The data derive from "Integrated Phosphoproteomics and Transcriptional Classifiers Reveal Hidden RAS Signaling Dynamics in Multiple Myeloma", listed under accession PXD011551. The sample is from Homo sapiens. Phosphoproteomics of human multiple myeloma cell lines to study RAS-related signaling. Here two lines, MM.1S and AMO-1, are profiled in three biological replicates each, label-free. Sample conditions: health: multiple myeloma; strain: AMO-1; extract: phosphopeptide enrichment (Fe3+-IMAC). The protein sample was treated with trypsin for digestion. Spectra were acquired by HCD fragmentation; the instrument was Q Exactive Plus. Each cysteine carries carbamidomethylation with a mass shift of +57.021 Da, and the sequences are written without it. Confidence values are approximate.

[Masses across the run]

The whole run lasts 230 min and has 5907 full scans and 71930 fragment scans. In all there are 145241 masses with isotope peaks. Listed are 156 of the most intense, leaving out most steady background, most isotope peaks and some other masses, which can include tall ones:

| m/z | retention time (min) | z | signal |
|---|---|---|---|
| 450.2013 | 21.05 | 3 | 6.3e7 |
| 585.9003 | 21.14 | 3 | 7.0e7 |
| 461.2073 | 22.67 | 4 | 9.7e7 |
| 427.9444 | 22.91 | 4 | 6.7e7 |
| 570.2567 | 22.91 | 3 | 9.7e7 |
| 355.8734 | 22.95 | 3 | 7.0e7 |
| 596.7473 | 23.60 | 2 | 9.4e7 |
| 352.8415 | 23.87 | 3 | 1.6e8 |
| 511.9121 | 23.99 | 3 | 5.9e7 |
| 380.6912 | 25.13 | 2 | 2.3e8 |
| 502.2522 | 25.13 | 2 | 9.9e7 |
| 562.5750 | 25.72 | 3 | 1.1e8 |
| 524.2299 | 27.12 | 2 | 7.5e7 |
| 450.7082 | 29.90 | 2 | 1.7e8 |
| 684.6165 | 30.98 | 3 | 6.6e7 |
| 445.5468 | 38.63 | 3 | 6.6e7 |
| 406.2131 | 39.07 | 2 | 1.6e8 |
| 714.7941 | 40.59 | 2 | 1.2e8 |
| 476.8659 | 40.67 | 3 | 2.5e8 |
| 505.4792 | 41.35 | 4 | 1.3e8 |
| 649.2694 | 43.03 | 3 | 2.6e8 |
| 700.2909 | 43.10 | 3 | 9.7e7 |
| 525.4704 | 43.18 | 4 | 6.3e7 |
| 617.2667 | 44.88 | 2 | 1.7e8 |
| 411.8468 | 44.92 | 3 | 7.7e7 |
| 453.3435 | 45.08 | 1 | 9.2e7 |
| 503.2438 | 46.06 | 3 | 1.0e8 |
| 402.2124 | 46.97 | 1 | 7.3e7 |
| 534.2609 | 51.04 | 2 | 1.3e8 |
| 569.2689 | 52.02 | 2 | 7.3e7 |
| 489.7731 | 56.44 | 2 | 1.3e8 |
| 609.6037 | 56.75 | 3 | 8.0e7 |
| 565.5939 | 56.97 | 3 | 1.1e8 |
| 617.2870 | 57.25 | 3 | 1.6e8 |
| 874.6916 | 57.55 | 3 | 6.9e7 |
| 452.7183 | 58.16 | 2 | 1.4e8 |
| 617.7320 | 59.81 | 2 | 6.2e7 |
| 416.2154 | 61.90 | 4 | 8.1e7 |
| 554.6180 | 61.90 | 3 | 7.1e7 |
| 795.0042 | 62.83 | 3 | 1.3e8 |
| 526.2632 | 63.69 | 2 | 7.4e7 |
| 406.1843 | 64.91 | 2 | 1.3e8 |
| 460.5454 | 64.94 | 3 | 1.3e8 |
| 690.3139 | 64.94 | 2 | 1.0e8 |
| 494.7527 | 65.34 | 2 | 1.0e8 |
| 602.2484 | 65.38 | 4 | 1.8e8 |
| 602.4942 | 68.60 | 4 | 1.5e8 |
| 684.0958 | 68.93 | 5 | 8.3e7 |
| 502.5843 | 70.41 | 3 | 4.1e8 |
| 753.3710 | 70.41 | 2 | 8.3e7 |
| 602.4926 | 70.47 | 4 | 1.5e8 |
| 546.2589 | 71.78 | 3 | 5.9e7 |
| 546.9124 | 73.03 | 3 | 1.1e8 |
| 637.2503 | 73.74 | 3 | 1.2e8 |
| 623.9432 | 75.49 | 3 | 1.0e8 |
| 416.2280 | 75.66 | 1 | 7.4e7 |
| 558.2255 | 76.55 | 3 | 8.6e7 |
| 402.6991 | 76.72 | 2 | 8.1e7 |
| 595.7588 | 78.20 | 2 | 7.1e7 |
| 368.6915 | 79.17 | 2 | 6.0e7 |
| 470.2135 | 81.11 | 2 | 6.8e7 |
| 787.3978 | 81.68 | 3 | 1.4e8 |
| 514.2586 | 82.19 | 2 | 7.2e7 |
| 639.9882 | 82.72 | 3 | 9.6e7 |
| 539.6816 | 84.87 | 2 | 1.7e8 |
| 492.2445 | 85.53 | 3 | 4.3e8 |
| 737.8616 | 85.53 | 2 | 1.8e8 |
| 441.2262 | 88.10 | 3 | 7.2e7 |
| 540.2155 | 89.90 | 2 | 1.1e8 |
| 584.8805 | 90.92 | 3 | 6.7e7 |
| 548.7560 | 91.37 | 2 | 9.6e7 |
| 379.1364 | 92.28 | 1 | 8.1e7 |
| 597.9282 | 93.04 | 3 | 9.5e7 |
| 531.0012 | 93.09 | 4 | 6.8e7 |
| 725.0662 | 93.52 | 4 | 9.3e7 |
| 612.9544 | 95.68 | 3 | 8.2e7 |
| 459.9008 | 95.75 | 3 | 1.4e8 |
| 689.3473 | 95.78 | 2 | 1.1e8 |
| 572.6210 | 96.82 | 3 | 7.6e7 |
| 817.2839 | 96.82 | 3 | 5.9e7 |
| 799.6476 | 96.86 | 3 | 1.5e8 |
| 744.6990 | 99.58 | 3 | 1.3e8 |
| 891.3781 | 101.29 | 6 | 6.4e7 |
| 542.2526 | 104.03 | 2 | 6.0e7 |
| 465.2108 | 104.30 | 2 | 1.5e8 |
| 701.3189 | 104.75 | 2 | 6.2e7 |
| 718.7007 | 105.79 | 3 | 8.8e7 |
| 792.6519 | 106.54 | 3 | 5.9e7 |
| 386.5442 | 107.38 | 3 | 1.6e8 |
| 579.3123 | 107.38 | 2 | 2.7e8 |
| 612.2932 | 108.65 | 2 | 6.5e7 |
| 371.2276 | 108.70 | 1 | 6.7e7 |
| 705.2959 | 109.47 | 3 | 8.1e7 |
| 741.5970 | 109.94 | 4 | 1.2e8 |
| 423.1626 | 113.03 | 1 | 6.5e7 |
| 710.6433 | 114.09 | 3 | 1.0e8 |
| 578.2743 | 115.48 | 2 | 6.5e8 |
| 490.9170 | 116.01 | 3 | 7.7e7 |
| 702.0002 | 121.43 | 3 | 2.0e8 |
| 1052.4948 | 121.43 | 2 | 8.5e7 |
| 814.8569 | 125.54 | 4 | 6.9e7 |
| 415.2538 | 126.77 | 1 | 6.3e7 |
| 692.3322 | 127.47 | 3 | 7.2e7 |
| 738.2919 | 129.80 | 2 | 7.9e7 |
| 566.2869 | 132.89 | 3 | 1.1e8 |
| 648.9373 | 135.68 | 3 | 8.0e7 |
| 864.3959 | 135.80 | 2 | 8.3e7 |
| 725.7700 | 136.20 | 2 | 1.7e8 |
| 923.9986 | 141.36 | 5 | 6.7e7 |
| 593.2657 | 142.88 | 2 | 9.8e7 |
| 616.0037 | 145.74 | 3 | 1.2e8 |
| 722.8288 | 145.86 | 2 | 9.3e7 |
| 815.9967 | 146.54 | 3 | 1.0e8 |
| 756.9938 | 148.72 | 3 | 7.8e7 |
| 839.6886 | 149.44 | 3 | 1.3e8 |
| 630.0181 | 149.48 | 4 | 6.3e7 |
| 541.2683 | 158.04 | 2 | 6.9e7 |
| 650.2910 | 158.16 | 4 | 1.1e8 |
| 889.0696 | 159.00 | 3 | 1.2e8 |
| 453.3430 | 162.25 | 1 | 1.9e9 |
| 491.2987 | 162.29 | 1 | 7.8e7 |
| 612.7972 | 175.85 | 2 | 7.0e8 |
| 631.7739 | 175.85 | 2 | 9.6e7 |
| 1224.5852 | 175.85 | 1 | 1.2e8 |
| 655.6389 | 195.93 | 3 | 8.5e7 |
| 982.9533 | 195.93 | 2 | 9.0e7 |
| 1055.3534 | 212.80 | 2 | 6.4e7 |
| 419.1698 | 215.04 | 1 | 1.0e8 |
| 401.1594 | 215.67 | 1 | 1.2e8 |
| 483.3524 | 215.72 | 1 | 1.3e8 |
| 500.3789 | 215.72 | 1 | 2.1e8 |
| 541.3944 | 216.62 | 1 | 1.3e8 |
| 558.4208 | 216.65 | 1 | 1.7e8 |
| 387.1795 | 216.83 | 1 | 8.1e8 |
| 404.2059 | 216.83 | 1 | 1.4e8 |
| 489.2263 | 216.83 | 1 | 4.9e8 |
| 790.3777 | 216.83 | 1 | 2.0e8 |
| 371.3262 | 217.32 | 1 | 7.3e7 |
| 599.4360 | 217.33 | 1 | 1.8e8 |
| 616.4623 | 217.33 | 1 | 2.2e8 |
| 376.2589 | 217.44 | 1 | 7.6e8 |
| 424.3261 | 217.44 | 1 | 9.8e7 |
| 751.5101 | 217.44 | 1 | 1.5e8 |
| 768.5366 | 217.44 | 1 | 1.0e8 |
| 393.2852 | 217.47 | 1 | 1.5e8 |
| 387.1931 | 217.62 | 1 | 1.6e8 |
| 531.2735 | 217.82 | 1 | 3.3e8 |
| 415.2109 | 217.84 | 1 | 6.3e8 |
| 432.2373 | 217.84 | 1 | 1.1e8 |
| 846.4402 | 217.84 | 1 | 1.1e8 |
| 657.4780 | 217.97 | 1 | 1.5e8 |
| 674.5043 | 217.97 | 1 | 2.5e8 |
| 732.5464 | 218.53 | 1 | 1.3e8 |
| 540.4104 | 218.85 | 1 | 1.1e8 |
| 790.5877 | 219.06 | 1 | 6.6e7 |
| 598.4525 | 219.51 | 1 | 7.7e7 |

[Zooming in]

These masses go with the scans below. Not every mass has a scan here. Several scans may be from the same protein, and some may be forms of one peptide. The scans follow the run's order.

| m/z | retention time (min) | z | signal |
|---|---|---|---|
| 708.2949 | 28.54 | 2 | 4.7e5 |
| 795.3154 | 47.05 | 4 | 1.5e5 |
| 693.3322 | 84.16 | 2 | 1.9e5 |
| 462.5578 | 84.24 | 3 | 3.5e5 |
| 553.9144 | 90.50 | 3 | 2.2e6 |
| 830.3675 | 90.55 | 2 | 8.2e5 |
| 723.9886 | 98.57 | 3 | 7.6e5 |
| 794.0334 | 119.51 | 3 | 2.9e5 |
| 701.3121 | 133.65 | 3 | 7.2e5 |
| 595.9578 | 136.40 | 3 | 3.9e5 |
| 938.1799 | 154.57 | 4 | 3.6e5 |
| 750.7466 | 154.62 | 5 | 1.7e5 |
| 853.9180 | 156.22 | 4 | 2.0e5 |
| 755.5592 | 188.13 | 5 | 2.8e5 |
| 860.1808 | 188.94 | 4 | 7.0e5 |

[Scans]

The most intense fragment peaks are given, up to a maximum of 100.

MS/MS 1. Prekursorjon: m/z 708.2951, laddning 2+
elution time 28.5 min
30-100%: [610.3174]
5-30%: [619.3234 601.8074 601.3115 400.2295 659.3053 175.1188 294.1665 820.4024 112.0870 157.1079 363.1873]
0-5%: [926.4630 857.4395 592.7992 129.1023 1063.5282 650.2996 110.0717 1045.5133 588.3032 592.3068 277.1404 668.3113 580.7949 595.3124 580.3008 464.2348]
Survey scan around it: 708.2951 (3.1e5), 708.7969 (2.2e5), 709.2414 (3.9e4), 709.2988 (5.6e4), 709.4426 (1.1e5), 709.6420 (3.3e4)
Assigned peaks: y1 at 175.1188 | y3 at 400.2295 | b2 at 294.1665 | y1-H2O at 157.1079 | y8-H3PO4 at 857.4395 | b2-NH3 at 277.1404 | b3-H3PO4 at 363.1873 | b4-H3PO4 at 464.2348 | prec-H3PO4 2+ at 659.3053 | immonium H at 110.0717 | immonium R-NH3 at 112.0870
Interpretation: RHS(ph)TSSLS(ph)PQR
Match confidence: 0.75
Competing matches: RHS(ph)TSS(ph)LSPQR (confidence 0.10); RHS(ph)TS(ph)SLSPQR (confidence 0.10)
Source protein: Histone-lysine N-methyltransferase 2A (KMT2A, Q03164)

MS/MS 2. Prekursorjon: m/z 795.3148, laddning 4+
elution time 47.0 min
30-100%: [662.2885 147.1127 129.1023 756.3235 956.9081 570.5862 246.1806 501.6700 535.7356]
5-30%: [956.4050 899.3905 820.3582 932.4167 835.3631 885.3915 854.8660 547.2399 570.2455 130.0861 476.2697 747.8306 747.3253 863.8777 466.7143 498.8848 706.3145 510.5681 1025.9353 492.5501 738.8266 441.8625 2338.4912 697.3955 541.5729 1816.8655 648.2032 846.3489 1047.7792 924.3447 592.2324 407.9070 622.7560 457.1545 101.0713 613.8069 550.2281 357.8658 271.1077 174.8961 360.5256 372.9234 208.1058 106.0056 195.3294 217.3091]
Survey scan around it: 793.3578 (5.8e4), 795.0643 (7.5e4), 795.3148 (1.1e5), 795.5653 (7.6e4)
Assigned peaks: y1 at 147.1127 | y2 at 246.1806 | y4 at 476.2697 | y7 at 835.3631 | y8 at 932.4167 | y8 2+ at 466.7143 | b11 2+ at 662.2885 | b11 3+ at 441.8625 | b13 2+ at 756.3235 | b14 2+ at 820.3582 | b14 3+ at 547.2399 | b15 2+ at 863.8777 | b16 2+ at 899.3905 | b17 2+ at 956.4050 | y1-H2O at 129.1023 | y1-NH3 at 130.0861 | b13-H2O 2+ at 747.3253 | b15-H2O 2+ at 854.8660 | int(PDED) at 457.1545 | immonium Q at 101.0713 | b13-H2O 2+ M+1 at 747.8306 | b17 2+ M+1 at 956.9081
Interpretation: GQRNDRDQHTDSTQSANS(ph)S(ph)PDEDTEVK as its M+1 isotope
Match confidence: 0.65
Competing matches: GQRNDRDQHTDSTQSAN(deam)S(ph)S(ph)PDEDTEVK (confidence 0.25)
Source protein: Histone-lysine N-methyltransferase 2A (KMT2A, Q03164)

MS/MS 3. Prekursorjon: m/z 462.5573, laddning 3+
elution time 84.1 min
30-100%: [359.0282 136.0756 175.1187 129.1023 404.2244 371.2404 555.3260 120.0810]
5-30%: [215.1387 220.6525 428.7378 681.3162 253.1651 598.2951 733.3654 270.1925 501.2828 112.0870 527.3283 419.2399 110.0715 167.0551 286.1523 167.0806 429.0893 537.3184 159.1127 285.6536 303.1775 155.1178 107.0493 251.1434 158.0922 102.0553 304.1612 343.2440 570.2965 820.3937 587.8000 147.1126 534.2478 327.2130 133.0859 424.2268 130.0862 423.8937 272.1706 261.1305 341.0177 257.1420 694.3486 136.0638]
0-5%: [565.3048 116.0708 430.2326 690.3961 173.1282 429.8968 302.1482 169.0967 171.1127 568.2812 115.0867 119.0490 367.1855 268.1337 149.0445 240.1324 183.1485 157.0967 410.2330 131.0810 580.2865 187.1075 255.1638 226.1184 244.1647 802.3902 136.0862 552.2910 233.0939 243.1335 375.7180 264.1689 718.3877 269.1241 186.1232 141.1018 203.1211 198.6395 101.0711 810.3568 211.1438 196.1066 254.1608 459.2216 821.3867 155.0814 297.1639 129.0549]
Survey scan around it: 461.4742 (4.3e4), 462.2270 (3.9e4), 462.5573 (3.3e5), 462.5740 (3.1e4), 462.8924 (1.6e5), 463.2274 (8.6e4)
Assigned peaks: y1 at 175.1187 | y2 at 303.1775 | y3 at 404.2244 | y4 at 501.2828 | y4 2+ at 251.1434 | b2 at 270.1925 | b3 at 371.2404 | b3 2+ at 186.1232 | b5 at 555.3260 | b6 at 718.3877 | y1-NH3 at 158.0922 | y2-NH3 at 286.1523 | y5-H3PO4 at 570.2965 | y5-H3PO4 2+ at 285.6536 | y6-H3PO4 at 733.3654 | y6-H3PO4 2+ at 367.1855 | y7-H3PO4 at 820.3937 | y8-H3PO4 2+ at 459.2216 | y10-H3PO4 2+ at 587.8000 | b2-NH3 at 253.1651 | b5-H2O at 537.3184 | a3 at 343.2440 | a5 at 527.3283 | a6 at 690.3961 | prec-H3PO4 3+ at 429.8968 | immonium Q at 101.0711 | immonium R-NH3 at 112.0870 | immonium Y at 136.0756 | prec-H3PO4 3+ M+1 at 430.2326
Interpretation: IRTPSYS(ph)PTQR
Match confidence: 0.99
Source protein: Histone-lysine N-methyltransferase 2A (KMT2A, Q03164)

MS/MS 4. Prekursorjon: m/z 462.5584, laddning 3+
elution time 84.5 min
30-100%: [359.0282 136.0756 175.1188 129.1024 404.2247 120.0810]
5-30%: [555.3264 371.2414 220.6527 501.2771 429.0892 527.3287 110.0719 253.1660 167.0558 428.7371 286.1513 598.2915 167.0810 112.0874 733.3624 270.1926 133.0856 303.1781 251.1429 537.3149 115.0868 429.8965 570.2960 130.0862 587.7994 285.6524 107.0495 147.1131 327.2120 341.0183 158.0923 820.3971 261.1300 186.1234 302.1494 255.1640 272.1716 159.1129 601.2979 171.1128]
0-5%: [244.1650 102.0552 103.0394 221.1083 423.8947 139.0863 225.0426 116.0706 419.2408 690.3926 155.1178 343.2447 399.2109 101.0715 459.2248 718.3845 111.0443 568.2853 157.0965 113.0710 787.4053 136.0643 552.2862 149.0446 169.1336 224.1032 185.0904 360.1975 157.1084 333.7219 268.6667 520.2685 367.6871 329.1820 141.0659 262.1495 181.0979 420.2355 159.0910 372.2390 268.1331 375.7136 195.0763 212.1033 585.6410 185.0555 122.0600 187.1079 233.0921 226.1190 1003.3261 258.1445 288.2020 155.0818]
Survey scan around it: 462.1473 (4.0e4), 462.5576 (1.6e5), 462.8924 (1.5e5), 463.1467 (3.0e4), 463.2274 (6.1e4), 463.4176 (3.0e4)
The same precursor as scan 3 and at about the same time. Shared peaks include scan 3's b3 2+, b5, b6, y1, y2, y3, y4 and y4 2+.
Assigned peaks: y1 at 175.1188 | y2 at 303.1781 | y3 at 404.2247 | y4 at 501.2771 | y4 2+ at 251.1429 | b2 at 270.1926 | b3 at 371.2414 | b3 2+ at 186.1234 | b5 at 555.3264 | b6 at 718.3845 | y1-H2O at 157.1084 | y1-NH3 at 158.0923 | y2-NH3 at 286.1513 | y5-H3PO4 at 570.2960 | y5-H3PO4 2+ at 285.6524 | y6-H3PO4 at 733.3624 | y7-H3PO4 at 820.3971 | y8-H3PO4 2+ at 459.2248 | y10-H3PO4 2+ at 587.7994 | b2-NH3 at 253.1660 | b5-H2O at 537.3149 | b7-H3PO4 at 787.4053 | a3 at 343.2447 | a5 at 527.3287 | a6 at 690.3926 | prec-H3PO4 3+ at 429.8965 | int(PS-CO) at 157.0965 | int(PS-H2O) at 167.0810 | int(PS) at 185.0904 | immonium Q at 101.0715 | immonium R-NH3 at 112.0874 | immonium Y at 136.0756
Interpretation: IRTPSYS(ph)PTQR
Match confidence: 0.99
Source protein: Histone-lysine N-methyltransferase 2A (KMT2A, Q03164)

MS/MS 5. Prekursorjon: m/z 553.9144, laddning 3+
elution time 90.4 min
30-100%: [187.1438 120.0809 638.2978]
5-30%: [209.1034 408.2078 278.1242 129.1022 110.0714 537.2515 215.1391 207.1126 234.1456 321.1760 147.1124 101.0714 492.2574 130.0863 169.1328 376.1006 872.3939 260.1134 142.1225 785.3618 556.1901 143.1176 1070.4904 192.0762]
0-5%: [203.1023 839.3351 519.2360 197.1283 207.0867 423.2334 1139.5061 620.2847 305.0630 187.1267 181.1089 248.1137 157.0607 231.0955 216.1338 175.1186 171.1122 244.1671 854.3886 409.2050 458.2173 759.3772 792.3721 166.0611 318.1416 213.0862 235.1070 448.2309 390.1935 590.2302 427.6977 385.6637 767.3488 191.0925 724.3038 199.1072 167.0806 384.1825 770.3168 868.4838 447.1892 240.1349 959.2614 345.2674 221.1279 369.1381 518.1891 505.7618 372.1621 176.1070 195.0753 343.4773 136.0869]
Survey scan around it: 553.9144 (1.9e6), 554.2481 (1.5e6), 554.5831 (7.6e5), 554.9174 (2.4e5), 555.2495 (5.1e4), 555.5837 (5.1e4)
Assigned peaks: y1 at 147.1124 | y2 at 234.1456 | y3 at 321.1760 | y4 at 408.2078 | y5 at 537.2515 | y6 at 638.2978 | y7 at 785.3618 | y8 at 872.3939 | y10 at 1070.4904 | b2 at 215.1391 | b4 at 423.2334 | b5 at 590.2302 | y1-H2O at 129.1022 | y1-NH3 at 130.0863 | y2-H2O at 216.1338 | y4-H2O at 390.1935 | y5-H2O at 519.2360 | y6-H2O at 620.2847 | y7-H2O at 767.3488 | y7-H2O 2+ at 384.1825 | y8-H2O at 854.3886 | y8-H2O 2+ at 427.6977 | y11-H3PO4 at 1139.5061 | b2-H2O at 197.1283 | b5-H3PO4 at 492.2574 | b7-H2O at 770.3168 | b7-H2O 2+ at 385.6637 | a2 at 187.1438 | int(PT-CO) at 171.1122 | int(AH-CO) at 181.1089 | int(PT) at 199.1072 | int(TE-CO) at 203.1023 | int(SF-CO) at 207.1126 | int(AH) at 209.1034 | int(TE-H2O) at 213.0862 | int(TE) at 231.0955 | int(SF) at 235.1070 | int(HS(ph)) at 305.0630 | int(AHS(ph)) at 376.1006 | immonium H at 110.0714 | immonium F at 120.0809
Interpretation: TIAHS(ph)PTSFTESSSK
Match confidence: 0.99
Source protein: Histone-lysine N-methyltransferase 2A (KMT2A, Q03164)

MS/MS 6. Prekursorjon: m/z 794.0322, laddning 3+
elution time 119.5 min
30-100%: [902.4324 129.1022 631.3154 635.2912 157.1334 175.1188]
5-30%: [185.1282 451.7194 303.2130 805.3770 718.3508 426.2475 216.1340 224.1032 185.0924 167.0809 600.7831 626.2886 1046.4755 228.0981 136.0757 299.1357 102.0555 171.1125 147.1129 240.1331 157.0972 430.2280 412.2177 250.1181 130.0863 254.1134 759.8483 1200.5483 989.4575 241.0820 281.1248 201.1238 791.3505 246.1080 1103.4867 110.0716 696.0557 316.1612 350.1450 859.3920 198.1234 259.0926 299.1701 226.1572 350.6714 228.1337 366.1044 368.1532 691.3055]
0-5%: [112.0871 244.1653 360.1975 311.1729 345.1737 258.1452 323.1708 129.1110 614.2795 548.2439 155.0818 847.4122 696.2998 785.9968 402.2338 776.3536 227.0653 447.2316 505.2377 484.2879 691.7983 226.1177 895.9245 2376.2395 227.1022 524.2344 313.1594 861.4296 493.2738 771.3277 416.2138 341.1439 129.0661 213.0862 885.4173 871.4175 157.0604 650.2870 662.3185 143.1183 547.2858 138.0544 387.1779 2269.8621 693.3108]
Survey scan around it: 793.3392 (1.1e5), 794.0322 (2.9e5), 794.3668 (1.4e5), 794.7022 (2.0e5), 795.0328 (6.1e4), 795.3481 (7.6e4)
Assigned peaks: y1 at 175.1188 | y3 at 360.1975 | y4 at 447.2316 | y6 at 631.3154 | y6 2+ at 316.1612 | y7 at 718.3508 | y8 at 805.3770 | y9 at 902.4324 | y9 2+ at 451.7194 | y10 at 989.4575 | y11 at 1046.4755 | y13 at 1200.5483 | y13 2+ at 600.7831 | b2 at 185.1282 | b5 at 430.2280 | y6-NH3 at 614.2795 | y7-H2O 2+ at 350.6714 | y9-NH3 at 885.4173 | y14-H3PO4 2+ at 635.2912 | b5-H2O at 412.2177 | a2 at 157.1334 | a3 at 244.1653 | a5 at 402.2338 | int(AV-CO) at 143.1183 | int(PG) at 155.0818 | int(SP-CO) at 157.0972 | int(SP-H2O) at 167.0809 | int(AV) at 171.1125 | int(SP) at 185.0924 | int(LS) at 201.1238 | int(SSA-H2O) at 228.0981 | int(VQ) at 228.1337 | int(SAV-H2O) at 240.1331 | int(SSA) at 246.1080 | int(SAV) at 258.1452 | int(PGGS) at 299.1357 | int(AVQ) at 299.1701 | int(SSAV) at 345.1737 | int(PTS(ph)) at 366.1044 | immonium R-NH3 at 112.0871
Interpretation: ALSSAVQASPTS(ph)PGGSPSSPSSGQR
Match confidence: 0.70
Competing matches: ALSSAVQAS(ph)PTSPGGSPSSPSSGQR (confidence 0.30)
Source protein: Histone-lysine N-methyltransferase 2A (KMT2A, Q03164)

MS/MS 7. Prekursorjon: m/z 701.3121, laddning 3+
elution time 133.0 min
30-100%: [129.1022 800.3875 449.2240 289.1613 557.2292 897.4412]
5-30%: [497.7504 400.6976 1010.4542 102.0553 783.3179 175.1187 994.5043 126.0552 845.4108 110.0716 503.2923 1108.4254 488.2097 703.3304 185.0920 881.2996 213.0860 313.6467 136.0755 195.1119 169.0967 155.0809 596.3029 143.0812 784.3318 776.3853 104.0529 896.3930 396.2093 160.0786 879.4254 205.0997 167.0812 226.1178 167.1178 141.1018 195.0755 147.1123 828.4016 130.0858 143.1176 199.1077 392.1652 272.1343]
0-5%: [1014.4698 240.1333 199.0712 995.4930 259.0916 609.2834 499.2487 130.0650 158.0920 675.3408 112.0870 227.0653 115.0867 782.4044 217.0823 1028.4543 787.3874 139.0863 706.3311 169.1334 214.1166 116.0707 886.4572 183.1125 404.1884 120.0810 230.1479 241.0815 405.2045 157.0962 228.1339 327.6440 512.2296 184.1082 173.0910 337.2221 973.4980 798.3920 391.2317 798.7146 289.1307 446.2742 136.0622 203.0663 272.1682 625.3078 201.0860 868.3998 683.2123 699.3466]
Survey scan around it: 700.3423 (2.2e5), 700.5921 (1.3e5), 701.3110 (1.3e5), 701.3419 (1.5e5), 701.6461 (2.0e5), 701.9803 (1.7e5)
Assigned peaks: y1 at 175.1187 | y2 at 289.1613 | y3 at 404.1884 | y6 at 703.3304 | y7 at 800.3875 | y7 2+ at 400.6976 | y8 at 897.4412 | y8 2+ at 449.2240 | y9 2+ at 497.7504 | b4 at 488.2097 | b7 at 881.2996 | b9 at 1108.4254 | y1-NH3 at 158.0920 | y2-NH3 at 272.1343 | y8-H2O at 879.4254 | b5-H3PO4 at 557.2292 | b6-H3PO4 2+ at 327.6440 | b7-H3PO4 at 783.3179 | b7-H3PO4 2+ at 392.1652 | b9-H3PO4 at 1010.4542 | int(PG) at 155.0809 | int(PP-CO) at 167.1178 | int(PP) at 195.1119 | int(LN) at 228.1339 | int(PPGIED) at 609.2834 | immonium E at 102.0553 | immonium R-NH3 at 112.0870
Interpretation: SREDS(ph)PELNPPPGIEDNR
Match confidence: 0.98
Source protein: Histone-lysine N-methyltransferase 2A (KMT2A, Q03164)

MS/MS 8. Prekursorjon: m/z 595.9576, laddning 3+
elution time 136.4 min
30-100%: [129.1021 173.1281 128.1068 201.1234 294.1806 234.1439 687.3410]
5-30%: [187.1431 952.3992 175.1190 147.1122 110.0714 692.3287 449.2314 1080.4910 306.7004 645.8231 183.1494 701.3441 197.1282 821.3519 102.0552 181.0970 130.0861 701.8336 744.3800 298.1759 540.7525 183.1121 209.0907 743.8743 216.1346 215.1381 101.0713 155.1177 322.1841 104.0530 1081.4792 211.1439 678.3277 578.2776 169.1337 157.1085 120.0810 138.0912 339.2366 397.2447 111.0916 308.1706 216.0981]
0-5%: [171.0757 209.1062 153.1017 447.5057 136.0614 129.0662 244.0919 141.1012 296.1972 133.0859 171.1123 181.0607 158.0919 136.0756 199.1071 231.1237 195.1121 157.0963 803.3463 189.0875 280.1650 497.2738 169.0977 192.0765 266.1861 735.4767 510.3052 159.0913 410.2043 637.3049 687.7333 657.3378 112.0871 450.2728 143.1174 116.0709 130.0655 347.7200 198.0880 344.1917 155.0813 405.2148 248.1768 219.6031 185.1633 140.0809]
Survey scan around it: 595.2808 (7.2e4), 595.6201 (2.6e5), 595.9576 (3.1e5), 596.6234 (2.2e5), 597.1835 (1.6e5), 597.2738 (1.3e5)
Assigned peaks: y1 at 147.1122 | y2 at 234.1439 | y4 at 449.2314 | y5 at 578.2776 | y6 at 692.3287 | y7 at 821.3519 | y8 at 952.3992 | y9 at 1080.4910 | y9 2+ at 540.7525 | y11 2+ at 645.8231 | b2 at 201.1234 | y1-H2O at 129.1021 | y1-NH3 at 130.0861 | y2-H2O at 216.1346 | y3-H2O at 344.1917 | y7-H2O at 803.3463 | y11-NH3 2+ at 637.3049 | y13-H3PO4 2+ at 743.8743 | b2-H2O at 183.1121 | b3-H2O at 296.1972 | b4-H3PO4 at 397.2447 | b6-H2O at 687.3410 | b7-H3PO4 at 735.4767 | a2 at 173.1281 | int(PLK) at 339.2366 | immonium Q at 101.0713 | immonium E at 102.0552 | immonium M at 104.0530 | y13-H3PO4 2+ M+1 at 744.3800
Interpretation: VTLT(ph)PLKMENESQSK as its M+1 isotope
Match confidence: 0.99
Source protein: Histone-lysine N-methyltransferase 2A (KMT2A, Q03164)

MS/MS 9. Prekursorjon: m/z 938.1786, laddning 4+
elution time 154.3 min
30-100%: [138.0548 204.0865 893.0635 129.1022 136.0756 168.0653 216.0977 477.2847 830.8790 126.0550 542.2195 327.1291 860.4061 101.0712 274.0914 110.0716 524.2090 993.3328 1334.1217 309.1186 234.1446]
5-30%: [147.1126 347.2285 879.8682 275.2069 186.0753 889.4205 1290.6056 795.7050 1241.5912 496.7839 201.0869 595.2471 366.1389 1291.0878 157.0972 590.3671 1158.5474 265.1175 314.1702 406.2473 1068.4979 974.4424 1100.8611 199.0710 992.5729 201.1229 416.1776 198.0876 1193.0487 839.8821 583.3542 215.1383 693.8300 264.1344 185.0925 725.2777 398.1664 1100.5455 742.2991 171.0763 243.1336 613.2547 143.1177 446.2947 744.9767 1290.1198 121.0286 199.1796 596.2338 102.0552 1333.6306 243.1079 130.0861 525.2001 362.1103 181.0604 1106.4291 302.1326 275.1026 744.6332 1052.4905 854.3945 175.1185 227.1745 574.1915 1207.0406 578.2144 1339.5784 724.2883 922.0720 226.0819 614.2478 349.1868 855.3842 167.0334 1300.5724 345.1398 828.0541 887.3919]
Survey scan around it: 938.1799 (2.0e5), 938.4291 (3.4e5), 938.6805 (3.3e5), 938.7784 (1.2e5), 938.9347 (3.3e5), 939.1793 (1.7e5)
Assigned peaks: y1 at 147.1126 | y2 at 234.1446 | y3 at 347.2285 | y4 at 446.2947 | y5 at 583.3542 | y17 2+ at 974.4424 | y18 2+ at 1052.4905 | y20 2+ at 1158.5474 | y23 3+ at 893.0635 | y24 3+ at 922.0720 | b3 at 345.1398 | y1-H2O at 129.1022 | y1-NH3 at 130.0861 | y4-NH3 2+ at 215.1383 | y21-H3PO4 2+ at 1193.0487 | y22-H3PO4 2+ at 1241.5912 | y23-H3PO4 2+ at 1290.1198 | y24-H3PO4 2+ at 1333.6306 | b2-H2O at 199.0710 | b3-H2O at 327.1291 | b5-H2O at 542.2195 | b6-H2O at 613.2547 | b6-NH3 at 614.2478 | b7-H2O at 742.2991 | b8-H2O at 855.3842 | a1 at 102.0552 | int(TAE) at 302.1326 | int(AEI) at 314.1702 | int(PPS(ph)) at 362.1103 | int(NTAE) at 416.1776 | int(SCYY) at 574.1915 | immonium Q at 101.0712 | immonium H at 110.0716 | immonium Y at 136.0756 | y24-H3PO4 2+ M+1 at 1334.1217
Interpretation: ESQNTAEIISPPS(ph)PDRPPHSQTSGSCYYHVISK
Match confidence: 0.85
Competing matches: ESQNTAEIIS(ph)PPSPDRPPHSQTSGSCYYHVISK (confidence 0.05)
Source protein: Histone-lysine N-methyltransferase 2A (KMT2A, Q03164)

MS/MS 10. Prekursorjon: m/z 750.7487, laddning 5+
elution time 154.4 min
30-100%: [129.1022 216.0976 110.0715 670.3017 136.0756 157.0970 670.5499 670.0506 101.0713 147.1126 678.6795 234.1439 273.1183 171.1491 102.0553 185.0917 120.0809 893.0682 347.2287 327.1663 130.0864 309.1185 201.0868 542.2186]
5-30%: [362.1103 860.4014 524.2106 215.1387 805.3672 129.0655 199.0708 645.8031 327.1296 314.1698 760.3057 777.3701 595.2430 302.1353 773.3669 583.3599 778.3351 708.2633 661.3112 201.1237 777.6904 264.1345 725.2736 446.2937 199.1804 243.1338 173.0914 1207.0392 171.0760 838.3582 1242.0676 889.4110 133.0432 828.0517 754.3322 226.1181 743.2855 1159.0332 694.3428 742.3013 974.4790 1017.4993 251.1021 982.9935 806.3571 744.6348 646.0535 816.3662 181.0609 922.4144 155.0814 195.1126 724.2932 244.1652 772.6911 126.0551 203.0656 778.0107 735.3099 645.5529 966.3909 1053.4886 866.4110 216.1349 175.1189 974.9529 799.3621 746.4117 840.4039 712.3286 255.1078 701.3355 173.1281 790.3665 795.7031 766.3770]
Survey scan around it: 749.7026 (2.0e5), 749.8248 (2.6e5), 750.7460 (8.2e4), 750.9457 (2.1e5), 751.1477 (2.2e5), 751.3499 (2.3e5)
The same neutral mass as scan 9, at another charge and at about the same time. A modification may sit on another residue here, which would move the fragments between the two sites. Recurring here: scan 9's y1, y2, y3, y4 and y5.
Assigned peaks: y1 at 147.1126 | y2 at 234.1439 | y3 at 347.2287 | y4 at 446.2937 | y5 at 583.3599 | y6 at 746.4117 | y12 2+ at 701.3355 | y20 3+ at 772.6911 | y23 3+ at 866.4110 | b7 at 760.3057 | y1-H2O at 129.1022 | y1-NH3 at 130.0864 | y2-H2O at 216.1349 | y4-NH3 2+ at 215.1387 | y22-NH3 2+ at 1242.0676 | b2-H2O at 199.0708 | b3-H2O at 327.1296 | b5-H2O at 542.2186 | b7-H2O at 742.3013 | b7-NH3 at 743.2855 | a1 at 102.0553 | int(TAE) at 302.1353 | int(AEI) at 314.1698 | int(S(ph)PP) at 362.1103 | immonium Q at 101.0713 | immonium H at 110.0715 | immonium C(cam) at 133.0432 | immonium Y at 136.0756
Interpretation: ESQNTAEIIS(ph)PPSPDRPPHSQTSGSCYYHVISK
Match confidence: 0.60
Competing matches: ESQNTAEIISPPS(ph)PDRPPHSQTSGSCYYHVISK (confidence 0.20); anything else (confidence 0.20)
Source protein: Histone-lysine N-methyltransferase 2A (KMT2A, Q03164), if the peptide is right

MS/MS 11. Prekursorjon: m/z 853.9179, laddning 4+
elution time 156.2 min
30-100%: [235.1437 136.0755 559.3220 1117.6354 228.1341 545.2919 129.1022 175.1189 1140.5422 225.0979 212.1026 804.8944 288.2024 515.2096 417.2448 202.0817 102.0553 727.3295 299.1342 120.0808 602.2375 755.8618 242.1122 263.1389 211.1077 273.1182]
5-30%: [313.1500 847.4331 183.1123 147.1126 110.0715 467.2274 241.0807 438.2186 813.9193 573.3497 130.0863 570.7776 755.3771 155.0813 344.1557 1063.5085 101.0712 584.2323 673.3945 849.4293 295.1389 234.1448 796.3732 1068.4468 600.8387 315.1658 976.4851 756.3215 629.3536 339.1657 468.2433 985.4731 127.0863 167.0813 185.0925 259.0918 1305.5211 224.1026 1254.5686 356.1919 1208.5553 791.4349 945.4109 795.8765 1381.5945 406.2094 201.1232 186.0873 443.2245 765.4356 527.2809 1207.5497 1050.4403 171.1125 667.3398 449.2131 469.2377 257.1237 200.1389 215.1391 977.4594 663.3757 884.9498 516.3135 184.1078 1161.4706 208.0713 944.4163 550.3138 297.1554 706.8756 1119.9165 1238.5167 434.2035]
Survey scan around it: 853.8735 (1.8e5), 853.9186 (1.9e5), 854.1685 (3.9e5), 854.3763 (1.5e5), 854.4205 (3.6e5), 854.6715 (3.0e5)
Assigned peaks: y1 at 147.1126 | y5 at 545.2919 | y6 at 673.3945 | y10 at 1117.6354 | y10 2+ at 559.3220 | y14 2+ at 813.9193 | y15 2+ at 849.4293 | y16 2+ at 884.9498 | b2 at 263.1389 | y1-H2O at 129.1022 | y1-NH3 at 130.0863 | y5-H2O at 527.2809 | y10-H2O 2+ at 550.3138 | y11-H3PO4 2+ at 600.8387 | y13-H2O 2+ at 755.3771 | y13-NH3 2+ at 755.8618 | y18-H2O 2+ at 976.4851 | a2 at 235.1437 | int(SPG-H2O) at 224.1026 | int(SPG) at 242.1122 | int(NAA) at 257.1237 | int(SNA) at 273.1182 | int(PSQ-H2O) at 295.1389 | int(ISN-H2O) at 297.1554 | int(PNS) at 299.1342 | int(PSQ) at 313.1500 | int(ISN) at 315.1658 | int(SPGP) at 339.1657 | int(SNAA) at 344.1557 | int(NAAV) at 356.1919 | int(QISN) at 443.2245 | int(PGPSQ) at 467.2274 | int(PNSTD) at 515.2096 | int(PPHLK) at 573.3497 | int(PNSTDS) at 602.2375 | immonium Q at 101.0712 | immonium E at 102.0553 | immonium H at 110.0715 | immonium Y at 136.0755
Interpretation: YVPNSTDSPGPSQISNAAVQTT(ph)PPHLKPATEK
Match confidence: 0.85
Competing matches: anything else (confidence 0.15)
Source protein: Histone-lysine N-methyltransferase 2A (KMT2A, Q03164)

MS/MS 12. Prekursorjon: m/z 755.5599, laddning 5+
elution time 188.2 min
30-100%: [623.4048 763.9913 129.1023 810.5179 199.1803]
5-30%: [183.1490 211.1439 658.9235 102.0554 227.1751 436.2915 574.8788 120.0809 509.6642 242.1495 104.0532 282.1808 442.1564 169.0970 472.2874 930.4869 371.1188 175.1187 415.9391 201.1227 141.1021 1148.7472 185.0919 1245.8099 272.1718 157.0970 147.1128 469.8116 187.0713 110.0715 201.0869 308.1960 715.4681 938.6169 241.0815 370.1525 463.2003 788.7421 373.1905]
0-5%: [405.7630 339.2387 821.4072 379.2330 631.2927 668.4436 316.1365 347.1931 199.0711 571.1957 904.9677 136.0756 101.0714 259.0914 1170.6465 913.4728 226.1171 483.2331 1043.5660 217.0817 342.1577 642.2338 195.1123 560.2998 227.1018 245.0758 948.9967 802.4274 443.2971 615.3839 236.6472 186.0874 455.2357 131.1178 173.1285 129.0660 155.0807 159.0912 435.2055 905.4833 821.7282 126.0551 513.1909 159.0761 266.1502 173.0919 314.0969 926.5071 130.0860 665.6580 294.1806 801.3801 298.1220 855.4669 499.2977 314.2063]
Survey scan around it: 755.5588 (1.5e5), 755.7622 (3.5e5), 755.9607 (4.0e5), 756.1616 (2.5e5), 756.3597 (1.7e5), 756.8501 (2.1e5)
Assigned peaks: y1 at 175.1187 | y4 at 472.2874 | y4 2+ at 236.6472 | y7 at 810.5179 | y7 2+ at 405.7630 | y8 at 938.6169 | y8 2+ at 469.8116 | y10 at 1148.7472 | y10 2+ at 574.8788 | y11 at 1245.8099 | y11 2+ at 623.4048 | y11 3+ at 415.9391 | y12 2+ at 658.9235 | y13 2+ at 715.4681 | y14 2+ at 763.9913 | y14 3+ at 509.6642 | b2 at 227.1751 | b3 at 314.2063 | a2 at 199.1803 | int(AG-CO) at 101.0714 | int(AG) at 129.0660 | int(AP-CO) at 141.1021 | int(DA-CO) at 159.0761 | int(AP) at 169.0970 | int(AE-CO) at 173.0919 | int(LS-CO) at 173.1285 | int(PL-CO) at 183.1490 | int(DA) at 187.0713 | int(PP) at 195.1123 | int(AE) at 201.0869 | int(LS) at 201.1227 | int(PL) at 211.1439 | int(ED-CO) at 217.0817 | int(EP) at 227.1018 | int(IAG) at 242.1495 | int(ED) at 245.0758 | int(APP) at 266.1502 | int(PLA) at 282.1808 | int(PPI) at 308.1960 | int(PIK) at 339.2387 | int(PLAP) at 379.2330 | int(PPIK) at 436.2915 | immonium E at 102.0554 | immonium M at 104.0532
Interpretation: ILSS(ph)MGNDDKSS(ph)IAGS(ph)EDAEPLAPPIKPIKPVTR
Match confidence: 0.20
Competing matches: ILSS(ph)MGNDDKS(ph)SIAGS(ph)EDAEPLAPPIKPIKPVTR (confidence 0.20); ILSS(ph)MGNDDKS(ph)S(ph)IAGSEDAEPLAPPIKPIKPVTR (confidence 0.15); ILSSMGNDDKS(ph)S(ph)IAGS(ph)EDAEPLAPPIKPIKPVTR (confidence 0.10); anything else (confidence 0.35)
Source protein: Histone-lysine N-methyltransferase 2A (KMT2A, Q03164), if the peptide is right

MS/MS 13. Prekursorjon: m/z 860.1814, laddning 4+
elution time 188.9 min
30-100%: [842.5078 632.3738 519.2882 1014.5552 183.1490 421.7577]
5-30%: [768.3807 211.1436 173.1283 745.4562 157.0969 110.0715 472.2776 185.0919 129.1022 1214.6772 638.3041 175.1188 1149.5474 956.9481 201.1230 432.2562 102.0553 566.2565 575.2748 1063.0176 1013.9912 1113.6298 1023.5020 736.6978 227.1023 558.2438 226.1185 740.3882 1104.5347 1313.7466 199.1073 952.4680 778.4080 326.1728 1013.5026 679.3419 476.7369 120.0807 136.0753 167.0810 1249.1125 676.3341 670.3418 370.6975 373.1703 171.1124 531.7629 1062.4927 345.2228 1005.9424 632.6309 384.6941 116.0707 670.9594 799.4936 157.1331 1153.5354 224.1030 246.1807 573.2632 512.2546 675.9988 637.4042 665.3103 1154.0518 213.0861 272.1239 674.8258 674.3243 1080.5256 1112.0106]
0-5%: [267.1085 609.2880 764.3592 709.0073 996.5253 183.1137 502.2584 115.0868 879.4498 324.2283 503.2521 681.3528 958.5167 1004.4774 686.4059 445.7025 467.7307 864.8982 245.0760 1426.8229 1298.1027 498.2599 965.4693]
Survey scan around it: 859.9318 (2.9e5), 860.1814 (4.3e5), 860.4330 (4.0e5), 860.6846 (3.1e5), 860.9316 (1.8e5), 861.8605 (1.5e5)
Assigned peaks: y1 at 175.1188 | y3 at 345.2228 | y4 at 432.2562 | y5 at 519.2882 | y6 at 632.3738 | y7 at 745.4562 | y8 at 842.5078 | y8 2+ at 421.7577 | y10 at 1014.5552 | y11 at 1113.6298 | y12 at 1214.6772 | y13 at 1313.7466 | y14 at 1426.8229 | b2 at 185.0919 | b5 at 558.2438 | b7 at 768.3807 | b7 2+ at 384.6941 | b9 at 952.4680 | b9 2+ at 476.7369 | b10 at 1023.5020 | b10 2+ at 512.2546 | b11 at 1080.5256 | b19 2+ at 1005.9424 | b19 3+ at 670.9594 | b20 2+ at 1062.4927 | b21 2+ at 1112.0106 | b25 2+ at 1298.1027 | y5-NH3 at 502.2584 | b2-H2O at 167.0810 | b3-H2O at 224.1030 | b9-H2O 2+ at 467.7307 | b10-H2O 2+ at 503.2521 | b11-H2O 2+ at 531.7629 | b12-H3PO4 at 1149.5474 | b12-H3PO4 2+ at 575.2748 | b14-H3PO4 2+ at 674.3243 | b19-H3PO4 2+ at 956.9481 | b20-H3PO4 2+ at 1013.5026 | b21-H3PO4 2+ at 1063.0176 | b22-H2O 2+ at 1153.5354 | b25-H3PO4 2+ at 1249.1125 | a2 at 157.0969 | a7 at 740.3882 | int(GL) at 171.1124 | int(VT-CO) at 173.1283 | int(VT-H2O) at 183.1137 | int(PL-CO) at 183.1490 | int(PT) at 199.1073 | int(VT) at 201.1230 | int(PL) at 211.1436 | int(DP) at 213.0861 | int(HE) at 267.1085 | int(VGD) at 272.1239 | int(PLL) at 324.2283 | int(DPL) at 326.1728 | int(TVGD) at 373.1703 | int(PTTHE) at 566.2565 | int(PTTHEI) at 679.3419 | int(PGCRPL) at 681.3528 | immonium E at 102.0553 | immonium H at 110.0715 | b14-H3PO4 2+ M+1 at 674.8258
Interpretation: SPGCRPLPSAGS(ph)PTPTTHEIVTVGDPLLSSGLR as its M+1 isotope
Match confidence: 0.95
Source protein: Histone-lysine N-methyltransferase 2A (KMT2A, Q03164)

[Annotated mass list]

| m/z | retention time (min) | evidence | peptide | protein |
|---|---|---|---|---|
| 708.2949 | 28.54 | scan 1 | RHS(ph)TSSLS(ph)PQR (site uncertain) | KMT2A |
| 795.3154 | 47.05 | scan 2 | GQRNDRDQHTDSTQSANS(ph)S(ph)PDEDTEVK as its M+1 isotope (uncertain) | KMT2A |
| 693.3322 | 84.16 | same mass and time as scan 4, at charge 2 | IRTPSYS(ph)PTQR | KMT2A |
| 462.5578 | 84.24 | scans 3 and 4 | IRTPSYS(ph)PTQR | KMT2A |
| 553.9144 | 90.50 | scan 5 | TIAHS(ph)PTSFTESSSK | KMT2A |
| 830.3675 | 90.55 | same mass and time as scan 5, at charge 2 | TIAHS(ph)PTSFTESSSK | KMT2A |
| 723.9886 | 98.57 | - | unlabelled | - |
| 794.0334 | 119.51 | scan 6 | ALSSAVQASPTS(ph)PGGSPSSPSSGQR (site uncertain) | KMT2A |
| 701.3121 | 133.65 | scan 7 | SREDS(ph)PELNPPPGIEDNR | KMT2A |
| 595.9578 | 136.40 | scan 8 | VTLT(ph)PLKMENESQSK as its M+1 isotope | KMT2A |
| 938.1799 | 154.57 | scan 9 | ESQNTAEIISPPS(ph)PDRPPHSQTSGSCYYHVISK (site uncertain) | KMT2A |
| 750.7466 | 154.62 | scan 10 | ESQNTAEIIS(ph)PPSPDRPPHSQTSGSCYYHVISK (uncertain) | KMT2A, if the peptide is right |
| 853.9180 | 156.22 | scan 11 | YVPNSTDSPGPSQISNAAVQTT(ph)PPHLKPATEK | KMT2A |
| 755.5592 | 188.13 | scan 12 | ILSS(ph)MGNDDKSS(ph)IAGS(ph)EDAEPLAPPIKPIKPVTR (only a guess) | KMT2A, if the peptide is right |
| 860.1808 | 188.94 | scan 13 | SPGCRPLPSAGS(ph)PTPTTHEIVTVGDPLLSSGLR as its M+1 isotope | KMT2A |

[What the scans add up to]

- Scans 1, 2, 3, 4, 5, 6, 7, 8, 9, 11 and 13: 10 peptides of Histone-lysine N-methyltransferase 2A (KMT2A, Q03164). These scans cover residues 1854-1871, 2094-2141, 2145-2188, 2194-2204, 2374-2400, 2522-2536, 3046-3077 and 3500-3524 of its 3969 residues. Scans 10 and 12 may belong here too.